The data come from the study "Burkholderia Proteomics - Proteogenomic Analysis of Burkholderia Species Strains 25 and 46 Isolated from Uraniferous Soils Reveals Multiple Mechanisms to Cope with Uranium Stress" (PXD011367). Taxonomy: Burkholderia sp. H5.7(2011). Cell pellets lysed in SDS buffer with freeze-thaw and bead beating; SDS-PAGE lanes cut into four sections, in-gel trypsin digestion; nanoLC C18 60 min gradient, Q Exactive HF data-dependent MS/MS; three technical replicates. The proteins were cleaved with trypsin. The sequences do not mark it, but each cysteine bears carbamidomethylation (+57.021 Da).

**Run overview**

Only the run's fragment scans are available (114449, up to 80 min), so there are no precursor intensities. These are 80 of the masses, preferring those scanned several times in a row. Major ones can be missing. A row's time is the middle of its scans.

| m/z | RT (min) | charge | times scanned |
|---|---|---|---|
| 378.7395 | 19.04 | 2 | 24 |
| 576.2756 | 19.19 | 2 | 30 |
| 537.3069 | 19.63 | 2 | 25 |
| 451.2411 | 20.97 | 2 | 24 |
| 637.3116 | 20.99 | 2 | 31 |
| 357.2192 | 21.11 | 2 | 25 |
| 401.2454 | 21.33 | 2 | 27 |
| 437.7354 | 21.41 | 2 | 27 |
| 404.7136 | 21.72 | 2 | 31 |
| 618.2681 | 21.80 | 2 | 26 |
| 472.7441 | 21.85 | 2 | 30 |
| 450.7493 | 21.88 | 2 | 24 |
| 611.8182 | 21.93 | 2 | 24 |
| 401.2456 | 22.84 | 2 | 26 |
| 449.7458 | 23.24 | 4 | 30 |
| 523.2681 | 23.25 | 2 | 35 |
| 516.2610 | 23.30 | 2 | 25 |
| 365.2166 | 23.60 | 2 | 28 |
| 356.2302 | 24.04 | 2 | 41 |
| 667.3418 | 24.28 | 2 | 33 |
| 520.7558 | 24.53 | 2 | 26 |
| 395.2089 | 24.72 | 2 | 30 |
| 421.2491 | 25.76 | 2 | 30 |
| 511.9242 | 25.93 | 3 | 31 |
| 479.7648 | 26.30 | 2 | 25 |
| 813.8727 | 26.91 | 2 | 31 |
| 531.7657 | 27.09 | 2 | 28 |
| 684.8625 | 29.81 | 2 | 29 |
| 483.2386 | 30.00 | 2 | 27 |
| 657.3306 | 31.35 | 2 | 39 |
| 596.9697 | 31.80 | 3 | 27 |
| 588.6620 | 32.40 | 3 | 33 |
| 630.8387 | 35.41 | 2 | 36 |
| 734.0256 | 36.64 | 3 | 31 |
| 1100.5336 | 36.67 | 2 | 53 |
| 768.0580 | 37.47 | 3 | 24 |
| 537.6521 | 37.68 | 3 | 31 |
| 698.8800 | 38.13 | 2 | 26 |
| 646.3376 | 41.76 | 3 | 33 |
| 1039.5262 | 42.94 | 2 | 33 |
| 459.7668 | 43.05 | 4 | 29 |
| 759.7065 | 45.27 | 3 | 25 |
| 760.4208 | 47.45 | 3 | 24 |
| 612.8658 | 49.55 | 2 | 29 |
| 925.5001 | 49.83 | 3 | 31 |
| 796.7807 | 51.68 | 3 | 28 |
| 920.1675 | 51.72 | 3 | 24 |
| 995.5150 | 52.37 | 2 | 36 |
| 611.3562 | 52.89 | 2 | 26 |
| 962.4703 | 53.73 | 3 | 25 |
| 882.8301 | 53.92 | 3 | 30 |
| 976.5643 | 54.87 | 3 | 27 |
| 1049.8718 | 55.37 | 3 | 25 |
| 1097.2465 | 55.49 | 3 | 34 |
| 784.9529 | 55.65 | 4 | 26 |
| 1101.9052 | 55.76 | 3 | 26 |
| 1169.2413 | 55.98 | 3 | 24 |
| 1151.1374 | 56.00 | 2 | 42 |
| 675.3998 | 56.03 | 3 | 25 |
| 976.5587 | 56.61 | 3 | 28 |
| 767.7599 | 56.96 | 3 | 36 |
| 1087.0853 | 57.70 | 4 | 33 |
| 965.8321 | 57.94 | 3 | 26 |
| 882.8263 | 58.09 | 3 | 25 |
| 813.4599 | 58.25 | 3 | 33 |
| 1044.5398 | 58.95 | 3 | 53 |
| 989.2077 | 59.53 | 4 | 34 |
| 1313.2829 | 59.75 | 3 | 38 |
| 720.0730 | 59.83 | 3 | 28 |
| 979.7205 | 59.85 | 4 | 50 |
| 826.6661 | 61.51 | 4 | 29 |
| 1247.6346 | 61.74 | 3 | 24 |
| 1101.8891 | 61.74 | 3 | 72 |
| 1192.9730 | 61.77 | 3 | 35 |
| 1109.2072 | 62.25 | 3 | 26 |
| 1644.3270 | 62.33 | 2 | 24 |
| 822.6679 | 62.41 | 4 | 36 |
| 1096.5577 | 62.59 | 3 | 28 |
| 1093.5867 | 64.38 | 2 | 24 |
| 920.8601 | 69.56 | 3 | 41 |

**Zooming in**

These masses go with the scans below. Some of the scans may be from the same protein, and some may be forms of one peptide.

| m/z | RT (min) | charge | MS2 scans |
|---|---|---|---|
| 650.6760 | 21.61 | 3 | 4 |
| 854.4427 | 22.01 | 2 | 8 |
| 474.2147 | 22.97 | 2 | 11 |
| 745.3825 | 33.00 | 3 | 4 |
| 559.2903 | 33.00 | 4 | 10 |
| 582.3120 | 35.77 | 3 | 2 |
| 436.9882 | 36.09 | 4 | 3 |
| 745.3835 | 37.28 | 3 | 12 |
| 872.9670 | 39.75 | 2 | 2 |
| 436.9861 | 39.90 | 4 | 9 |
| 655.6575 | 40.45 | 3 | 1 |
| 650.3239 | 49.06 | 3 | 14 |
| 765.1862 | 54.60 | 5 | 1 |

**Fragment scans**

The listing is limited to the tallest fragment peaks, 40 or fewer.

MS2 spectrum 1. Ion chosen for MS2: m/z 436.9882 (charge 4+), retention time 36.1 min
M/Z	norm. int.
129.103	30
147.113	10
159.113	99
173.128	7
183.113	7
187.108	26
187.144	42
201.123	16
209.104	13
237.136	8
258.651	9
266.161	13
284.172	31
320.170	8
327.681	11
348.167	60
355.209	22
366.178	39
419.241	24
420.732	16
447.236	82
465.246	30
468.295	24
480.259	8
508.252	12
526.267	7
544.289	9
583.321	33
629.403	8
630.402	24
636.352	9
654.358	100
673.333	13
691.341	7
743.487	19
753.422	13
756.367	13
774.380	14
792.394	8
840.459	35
Identified fragments:
- 147.113: y1 +K
- 284.172: y2 +H
- 355.209: y3 +A
- 468.295: y4 +L
- 583.321: y5 +D
- 654.358: y6 +A
- 327.681: y6++
- 753.422: y7 +V
- 840.459: y8 +S
- 420.732: y8++
- 366.178: b3 +EVH
- 465.246: b4 +V
- 691.341: b6 +PE
- 792.394: b7 +T
- 129.103: y1-H2O
- 266.161: y2-H2O
- 636.352: y6-H2O
- 348.167: b3-H2O
- 447.236: b4-H2O
- 544.289: b5-H2O
- 673.333: b6-H2O
- 774.380: b7-H2O
- 201.123: a2
- 159.113: int(SV-CO)
- 187.108: int(SV)
- 209.104: int(AH)
- 237.136: int(VH)
First choice: EVHVPETISVADLAHK - 99%

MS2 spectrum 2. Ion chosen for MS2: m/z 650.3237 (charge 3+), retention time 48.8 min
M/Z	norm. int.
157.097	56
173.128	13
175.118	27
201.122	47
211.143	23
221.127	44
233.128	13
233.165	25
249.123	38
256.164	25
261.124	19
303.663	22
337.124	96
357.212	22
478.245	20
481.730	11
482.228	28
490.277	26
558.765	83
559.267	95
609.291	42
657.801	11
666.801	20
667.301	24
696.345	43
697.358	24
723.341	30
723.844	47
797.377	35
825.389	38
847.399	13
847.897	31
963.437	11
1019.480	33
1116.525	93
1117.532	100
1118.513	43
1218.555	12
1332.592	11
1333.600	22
Identified fragments:
- 175.118: y1 +R
- 478.245: y4 +TAM
- 696.345: y6 +AF
- 825.389: y7 +E
- 481.730: y8++ +H
- 1019.480: y9 +G
- 1116.525: y10 +P
- 558.765: y10++
- 609.291: y11++ +T
- 1332.592: y12 +D
- 666.801: y12++
- 723.341: y13++ +L
- 847.399: y15++ +TF
- 157.097: b2 +GV
- 256.164: b3 +V
- 357.212: b4 +T
- 657.801: y12-H2O++
- 173.128: int(VT-CO)
- 201.122: int(VT)
- 221.127: int(TF-CO)
- 249.123: int(TF)
- 559.267: y10++ iso1
- 667.301: y12++ iso1
- 723.844: y13++ iso1
- 1117.532: y10 iso1
First choice: GVVTFLDTPGHEAFTAMR - 99%

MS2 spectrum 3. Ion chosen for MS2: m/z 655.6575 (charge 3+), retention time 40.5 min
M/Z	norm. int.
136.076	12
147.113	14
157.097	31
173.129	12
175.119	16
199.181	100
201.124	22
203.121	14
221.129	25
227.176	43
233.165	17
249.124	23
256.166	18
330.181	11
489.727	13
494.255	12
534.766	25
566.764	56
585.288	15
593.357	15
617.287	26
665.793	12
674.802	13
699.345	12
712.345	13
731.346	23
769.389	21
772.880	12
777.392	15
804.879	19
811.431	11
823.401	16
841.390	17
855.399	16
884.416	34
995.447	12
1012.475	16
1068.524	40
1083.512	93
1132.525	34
Relative to scan 2, the neutral mass is about 16.00 Da heavier. Shared peaks include that scan's b2, b3 and y1. Shifted by that mass, divided by the ion's charge: that scan's y6 to 712.345, y7 to 841.390, y8++ to 489.727, y10 to 1132.525, y10++ to 566.764.
Identified fragments:
- 175.119: y1 +R
- 712.345: y6
- 841.390: y7 +E
- 489.727: y8++ +H
- 1132.525: y10 +PG
- 566.764: y10++
- 617.287: y11++ +T
- 674.802: y12++ +D
- 731.346: y13++ +L
- 804.879: y14++ +F
- 855.399: y15++ +T
- 157.097: b2 +GV
- 256.166: b3 +V
- 777.392: y7-CH4SO
- 1068.524: y10-CH4SO
- 534.766: y10-CH4SO++
- 585.288: y11-CH4SO++
- 665.793: y12-H2O++
- 699.345: y13-CH4SO++
- 772.880: y14-CH4SO++
- 823.401: y15-CH4SO++
First choice: GVVTFLDTPGHEAFTAM[+15.9949]R - 99%

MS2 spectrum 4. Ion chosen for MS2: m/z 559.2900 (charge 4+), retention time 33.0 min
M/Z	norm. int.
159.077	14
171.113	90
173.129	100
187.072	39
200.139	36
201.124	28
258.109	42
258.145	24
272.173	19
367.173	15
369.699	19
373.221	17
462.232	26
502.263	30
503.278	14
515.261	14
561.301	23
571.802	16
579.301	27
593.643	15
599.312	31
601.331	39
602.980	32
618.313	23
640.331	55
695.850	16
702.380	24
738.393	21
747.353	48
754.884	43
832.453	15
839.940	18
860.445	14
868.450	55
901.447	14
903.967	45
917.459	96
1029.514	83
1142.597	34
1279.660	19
Identified fragments:
- 272.173: y2 +PR
- 373.221: y3 +T
- 502.263: y4 +E
- 601.331: y5 +V
- 738.393: y6 +H
- 369.699: y6++
- 901.447: y7 +Y
- 1029.514: y9 +GA
- 515.261: y9++
- 1142.597: y10 +I
- 571.802: y10++
- 1279.660: y11 +H
- 640.331: y11++
- 754.884: y13++ +TQ
- 839.940: y15++ +GI
- 868.450: y16++ +G
- 579.301: y16+++
- 903.967: y17++ +A
- 602.980: y17+++
- 171.113: b2 +VA
- 695.850: y12-NH3++
- 159.077: int(GE-CO)
- 187.072: int(GE)
- 258.109: int(AGE)
- 367.173: int(TQH)
First choice: VAAGEAGGITQHIGAYHVETPR - 99%
Another precursor seems to contribute: SLGIEDGDLAK, 2+, precursor 559.29. Ions: b2 201.124, b3 258.145, y6 618.313, y7 747.353, y9 917.459

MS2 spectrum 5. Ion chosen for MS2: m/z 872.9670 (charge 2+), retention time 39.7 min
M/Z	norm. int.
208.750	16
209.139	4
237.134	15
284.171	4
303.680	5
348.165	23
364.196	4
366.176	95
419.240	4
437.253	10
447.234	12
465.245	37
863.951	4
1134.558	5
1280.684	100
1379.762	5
The same neutral mass as scan 1, at another charge, but 4 min later. The peaks in common include scan 1's b3, b4 and y2.
Identified fragments:
- 284.171: y2 +HK
- 1280.684: y12
- 1379.762: y13 +V
- 366.176: b3 +EVH
- 465.245: b4 +V
- 348.165: b3-H2O
- 447.234: b4-H2O
- 437.253: a4
- 863.951: prec-H2O++
- 209.139: int(VH-CO)
- 237.134: int(VH)
First choice: EVHVPETISVADLAHK - 60%

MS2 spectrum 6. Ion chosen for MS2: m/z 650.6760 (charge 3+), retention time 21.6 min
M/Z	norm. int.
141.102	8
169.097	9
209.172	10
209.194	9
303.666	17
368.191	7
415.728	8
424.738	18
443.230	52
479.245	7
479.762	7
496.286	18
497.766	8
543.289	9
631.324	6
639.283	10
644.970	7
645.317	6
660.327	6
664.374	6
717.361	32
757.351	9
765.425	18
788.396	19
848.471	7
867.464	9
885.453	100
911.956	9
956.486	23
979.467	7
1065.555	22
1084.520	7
Identified fragments:
- 717.361: y7
- 788.396: y8 +A
- 885.453: y9 +P
- 443.230: y9++
- 956.486: y10 +A
- 496.286: b6
- 664.374: b8 +PA
- 765.425: b9 +T
- 497.766: b11++ +TQ
- 1065.555: b12 +A
- 169.097: b4-NH3++
- 424.738: b10-H2O++
- 368.191: int(QAPA)
First choice: KPAGAAPATTQAPAGAGDRNK - 90%

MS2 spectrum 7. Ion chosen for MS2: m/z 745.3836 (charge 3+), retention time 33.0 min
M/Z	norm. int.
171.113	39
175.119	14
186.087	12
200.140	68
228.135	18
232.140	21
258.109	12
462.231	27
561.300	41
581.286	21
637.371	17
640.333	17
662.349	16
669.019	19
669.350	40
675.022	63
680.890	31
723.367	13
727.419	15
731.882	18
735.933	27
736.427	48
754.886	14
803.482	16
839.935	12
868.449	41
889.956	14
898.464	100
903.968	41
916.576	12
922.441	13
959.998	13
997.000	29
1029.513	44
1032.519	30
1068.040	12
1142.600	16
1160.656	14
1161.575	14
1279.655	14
The same neutral mass as scan 4, at another charge and at about the same time. Shared peaks include that scan's y9, y10, y11, y11++, y13++, y15++, y16++ and y17++.
Identified fragments:
- 175.119: y1 +R
- 1029.513: y9
- 1142.600: y10 +I
- 1279.655: y11 +H
- 640.333: y11++
- 754.886: y13++ +TQ
- 839.935: y15++ +GI
- 868.449: y16++ +G
- 903.968: y17++ +A
- 997.000: y19++ +GE
- 1032.519: y20++ +A
- 1068.040: y21++ +A
- 171.113: b2 +VA
- 186.087: int(AGG)
- 228.135: int(GGI)
- 258.109: int(AGE)
First choice: VAAGEAGGITQHIGAYHVETPR - 99%

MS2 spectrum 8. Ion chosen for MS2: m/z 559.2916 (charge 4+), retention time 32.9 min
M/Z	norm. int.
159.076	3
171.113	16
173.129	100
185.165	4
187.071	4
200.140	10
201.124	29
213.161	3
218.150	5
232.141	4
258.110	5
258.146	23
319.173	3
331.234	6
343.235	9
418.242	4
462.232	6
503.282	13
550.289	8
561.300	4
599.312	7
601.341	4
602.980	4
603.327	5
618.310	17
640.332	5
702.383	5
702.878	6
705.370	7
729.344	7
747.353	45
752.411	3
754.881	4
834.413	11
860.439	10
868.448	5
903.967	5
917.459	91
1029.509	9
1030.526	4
Same precursor as scan 4 and at about the same time. Shared peaks include that scan's b2, y9, y11++, y13++, y16++, y17++ and y17+++.
Identified fragments:
- 1029.509: y9
- 640.332: y11++ +HI
- 754.881: y13++ +TQ
- 868.448: y16++ +GGI
- 903.967: y17++ +A
- 602.980: y17+++
- 171.113: b2 +VA
- 1030.526: b21++
First choice: VAAGEAGGITQHIGAYHVETPR - 90%
Another precursor seems to contribute: SLGIEDGDLAK, 2+, precursor 559.29. Ions: b2 201.124, y2 218.150, b3 258.146, y3 331.234, y5 503.282, y6 618.310, y7 747.353, y8 860.439, y9 917.459

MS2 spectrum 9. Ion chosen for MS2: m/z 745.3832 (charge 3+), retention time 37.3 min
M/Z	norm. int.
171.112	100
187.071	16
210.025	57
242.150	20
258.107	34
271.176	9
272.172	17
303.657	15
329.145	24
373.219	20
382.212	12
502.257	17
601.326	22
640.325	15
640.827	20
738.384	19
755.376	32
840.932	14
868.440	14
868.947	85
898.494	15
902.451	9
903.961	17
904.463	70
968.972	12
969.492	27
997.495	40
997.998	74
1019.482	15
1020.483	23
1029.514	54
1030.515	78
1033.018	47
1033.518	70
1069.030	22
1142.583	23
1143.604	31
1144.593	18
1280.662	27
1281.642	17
Same precursor as scan 7, but 4 min later. The peaks in common include scan 7's b2, y9, y10, y11++, y16++ and y17++.
Identified fragments:
- 272.172: y2 +PR
- 373.219: y3 +T
- 502.257: y4 +E
- 601.326: y5 +V
- 738.384: y6 +H
- 1029.514: y9 +GAY
- 1142.583: y10 +I
- 640.325: y11++ +H
- 868.440: y16++
- 903.961: y17++ +A
- 171.112: b2 +VA
- 242.150: b3 +A
- 1030.515: b21++
- 258.107: int(AGE)
- 329.145: int(AAGE)
- 640.827: y11++ iso1
First choice: VAAGEAGGITQHIGAYHVETPR - 99%

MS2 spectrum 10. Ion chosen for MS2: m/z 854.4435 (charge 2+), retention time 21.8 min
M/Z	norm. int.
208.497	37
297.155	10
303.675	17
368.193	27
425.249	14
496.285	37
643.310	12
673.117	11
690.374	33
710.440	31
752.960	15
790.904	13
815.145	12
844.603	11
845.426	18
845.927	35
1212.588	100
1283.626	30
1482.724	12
Identified fragments:
- 643.310: y7
- 1212.588: y13
- 1283.626: y14 +A
- 1482.724: y17 +AGA
- 425.249: b5
- 496.285: b6 +A
- 845.426: prec-H2O++
- 845.927: prec-NH3++
- 297.155: int(QAP)
- 368.193: int(QAPA)
First choice: KPAGAAPATTQAPAGAGDR - 60%

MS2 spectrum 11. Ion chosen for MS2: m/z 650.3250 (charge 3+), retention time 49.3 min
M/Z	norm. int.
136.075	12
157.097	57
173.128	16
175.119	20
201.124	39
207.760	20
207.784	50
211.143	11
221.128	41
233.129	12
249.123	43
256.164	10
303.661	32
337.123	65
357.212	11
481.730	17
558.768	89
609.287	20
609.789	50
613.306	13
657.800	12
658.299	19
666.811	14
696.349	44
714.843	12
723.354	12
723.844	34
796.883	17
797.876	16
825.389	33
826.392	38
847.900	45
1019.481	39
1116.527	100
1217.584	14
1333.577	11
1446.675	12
Same precursor as scan 2. Recurring here: scan 2's y7, y8++, y9, y10, y10++, y11++, y12++ and y13++.
Identified fragments:
- 175.119: y1 +R
- 696.349: y6
- 825.389: y7 +E
- 481.730: y8++ +H
- 1019.481: y9 +G
- 1116.527: y10 +P
- 558.768: y10++
- 1217.584: y11 +T
- 609.287: y11++
- 666.811: y12++ +D
- 723.354: y13++ +L
- 796.883: y14++ +F
- 157.097: b2 +GV
- 256.164: b3 +V
- 357.212: b4 +T
- 657.800: y12-H2O++
- 658.299: y12-NH3++
- 714.843: y13-NH3++
- 173.128: int(VT-CO)
- 201.124: int(VT)
- 221.128: int(TF-CO)
- 249.123: int(TF)
First choice: GVVTFLDTPGHEAFTAMR - 99%

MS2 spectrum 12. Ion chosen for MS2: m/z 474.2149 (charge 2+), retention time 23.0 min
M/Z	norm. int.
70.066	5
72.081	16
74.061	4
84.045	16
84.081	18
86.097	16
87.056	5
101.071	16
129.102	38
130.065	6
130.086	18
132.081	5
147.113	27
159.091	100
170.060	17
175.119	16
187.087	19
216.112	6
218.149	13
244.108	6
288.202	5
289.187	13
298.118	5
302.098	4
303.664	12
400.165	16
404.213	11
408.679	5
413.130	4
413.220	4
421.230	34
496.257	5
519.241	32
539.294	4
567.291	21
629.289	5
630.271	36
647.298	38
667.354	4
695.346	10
Identified fragments:
- 147.113: y1 +K
- 218.149: y2 +A
- 289.187: y3 +A
- 404.213: y4 +D
- 519.241: y5 +D
- 647.298: y6 +Q
- 129.102: y1-H2O
- 130.086: y1-NH3
- 629.289: y6-H2O
- 630.271: y6-NH3
- 408.679: y7-NH3++
- 87.056: a2
- 216.112: int(GW-CO)
- 244.108: int(GW)
- 302.098: int(DDA)
- 84.045: Imm-Q-NH3
- 84.081: Imm-K-NH3
- 101.071: Imm-Q
- 159.091: Imm-W
First choice: GGWQDDAAK - 99%

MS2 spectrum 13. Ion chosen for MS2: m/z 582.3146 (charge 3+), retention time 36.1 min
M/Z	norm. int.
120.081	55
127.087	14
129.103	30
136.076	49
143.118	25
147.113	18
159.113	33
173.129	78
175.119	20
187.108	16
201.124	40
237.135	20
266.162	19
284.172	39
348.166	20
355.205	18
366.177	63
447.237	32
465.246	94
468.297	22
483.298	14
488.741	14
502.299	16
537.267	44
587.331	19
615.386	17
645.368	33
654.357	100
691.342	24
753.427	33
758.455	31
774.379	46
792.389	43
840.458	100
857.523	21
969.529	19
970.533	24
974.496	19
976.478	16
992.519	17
Same neutral mass as scan 1, in a different charge state and at about the same time. The peaks in common include that scan's b6, b7, y1, y2, y4, y6, y7 and y8.
Identified fragments:
- 147.113: y1 +K
- 284.172: y2 +H
- 468.297: y4 +LA
- 654.357: y6 +AD
- 753.427: y7 +V
- 840.458: y8 +S
- 366.177: b3 +EVH
- 465.246: b4 +V
- 691.342: b6 +PE
- 792.389: b7 +T
- 129.103: y1-H2O
- 266.162: y2-H2O
- 348.166: b3-H2O
- 447.237: b4-H2O
- 774.379: b7-H2O
- 974.496: b9-H2O
- 201.124: a2
- 159.113: int(SV-CO)
- 187.108: int(SV)
- 237.135: int(VH)
First choice: EVHVPETISVADLAHK - 99%

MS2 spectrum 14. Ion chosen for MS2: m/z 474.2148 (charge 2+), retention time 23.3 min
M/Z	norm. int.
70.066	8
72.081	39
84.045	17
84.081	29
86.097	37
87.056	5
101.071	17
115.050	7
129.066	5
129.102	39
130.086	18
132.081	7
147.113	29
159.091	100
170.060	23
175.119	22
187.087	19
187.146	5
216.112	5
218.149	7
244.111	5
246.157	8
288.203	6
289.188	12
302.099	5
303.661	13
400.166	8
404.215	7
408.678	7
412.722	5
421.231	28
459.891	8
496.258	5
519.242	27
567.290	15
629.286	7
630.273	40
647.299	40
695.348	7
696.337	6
The same precursor as scan 12 and at about the same time. Recurring here: scan 12's y1, y2, y3, y4, y5 and y6.
Identified fragments:
- 147.113: y1 +K
- 218.149: y2 +A
- 289.188: y3 +A
- 404.215: y4 +D
- 519.242: y5 +D
- 647.299: y6 +Q
- 115.050: b2 +GG
- 129.102: y1-H2O
- 130.086: y1-NH3
- 629.286: y6-H2O
- 630.273: y6-NH3
- 408.678: y7-NH3++
- 87.056: a2
- 302.099: int(DDA)
- 84.045: Imm-Q-NH3
- 84.081: Imm-K-NH3
- 101.071: Imm-Q
- 159.091: Imm-W
First choice: GGWQDDAAK - 99%

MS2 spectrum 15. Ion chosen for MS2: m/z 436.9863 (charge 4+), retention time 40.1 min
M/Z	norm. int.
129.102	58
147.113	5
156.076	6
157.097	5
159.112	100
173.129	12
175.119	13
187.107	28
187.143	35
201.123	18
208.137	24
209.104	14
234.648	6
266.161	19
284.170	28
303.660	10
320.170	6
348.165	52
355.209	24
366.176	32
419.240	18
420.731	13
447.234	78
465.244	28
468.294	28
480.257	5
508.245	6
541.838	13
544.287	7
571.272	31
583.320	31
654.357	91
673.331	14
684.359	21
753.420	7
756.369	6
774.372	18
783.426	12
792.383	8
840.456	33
Same neutral mass as scan 13, at another charge, but 4 min later. The peaks in common include that scan's b4, b7, y1, y2, y4, y6, y7 and y8.
Identified fragments:
- 147.113: y1 +K
- 284.170: y2 +H
- 355.209: y3 +A
- 468.294: y4 +L
- 234.648: y4++
- 583.320: y5 +D
- 654.357: y6 +A
- 753.420: y7 +V
- 840.456: y8 +S
- 420.731: y8++
- 366.176: b3 +EVH
- 465.244: b4 +V
- 792.383: b7 +PET
- 129.102: y1-H2O
- 266.161: y2-H2O
- 348.165: b3-H2O
- 447.234: b4-H2O
- 544.287: b5-H2O
- 673.331: b6-H2O
- 774.372: b7-H2O
- 201.123: a2
- 159.112: int(SV-CO)
- 187.107: int(SV)
- 209.104: int(AH)
First choice: EVHVPETISVADLAHK - 99%

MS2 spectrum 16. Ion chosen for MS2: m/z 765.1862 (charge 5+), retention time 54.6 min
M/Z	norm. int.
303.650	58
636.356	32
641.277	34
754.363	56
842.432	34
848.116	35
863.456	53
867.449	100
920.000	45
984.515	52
Identified fragments:
- 863.456: y16++
- 920.000: y17++ +L
- 641.277: b6
- 754.363: b7 +L
- 867.449: b8 +L
First choice: LDDPEALLVEGETGTDAEQLPRPPVVTVMGHVDHGK - 60%

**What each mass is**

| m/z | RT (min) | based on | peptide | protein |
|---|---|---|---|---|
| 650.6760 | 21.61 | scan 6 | KPAGAAPATTQAPAGAGDRNK | infB |
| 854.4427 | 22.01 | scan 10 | KPAGAAPATTQAPAGAGDR (uncertain) | infB, if the peptide is right |
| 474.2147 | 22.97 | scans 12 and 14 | GGWQDDAAK | infB |
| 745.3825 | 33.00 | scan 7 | VAAGEAGGITQHIGAYHVETPR | infB |
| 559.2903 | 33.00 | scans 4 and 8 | VAAGEAGGITQHIGAYHVETPR | infB |
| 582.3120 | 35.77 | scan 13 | EVHVPETISVADLAHK | infB |
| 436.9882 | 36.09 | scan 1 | EVHVPETISVADLAHK | infB |
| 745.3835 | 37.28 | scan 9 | VAAGEAGGITQHIGAYHVETPR | infB |
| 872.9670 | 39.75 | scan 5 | EVHVPETISVADLAHK (uncertain) | infB, if the peptide is right |
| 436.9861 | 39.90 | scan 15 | EVHVPETISVADLAHK | infB |
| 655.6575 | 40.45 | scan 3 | GVVTFLDTPGHEAFTAM[+15.9949]R | infB |
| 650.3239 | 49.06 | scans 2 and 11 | GVVTFLDTPGHEAFTAMR | infB |
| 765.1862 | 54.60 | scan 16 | LDDPEALLVEGETGTDAEQLPRPPVVTVMGHVDHGK (uncertain) | infB, if the peptide is right |

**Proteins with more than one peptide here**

- Scans 1, 2, 3, 4, 6, 7, 8, 9, 11, 12, 13, 14 and 15: 5 peptides of Translation initiation factor IF-2 (infB, A0A102JV47, Burkholderia ubonensis). These scans cover residues 307-327, 334-342, 387-402 and 495-534 of its 968 residues. Scans 5, 10 and 16 may belong here too.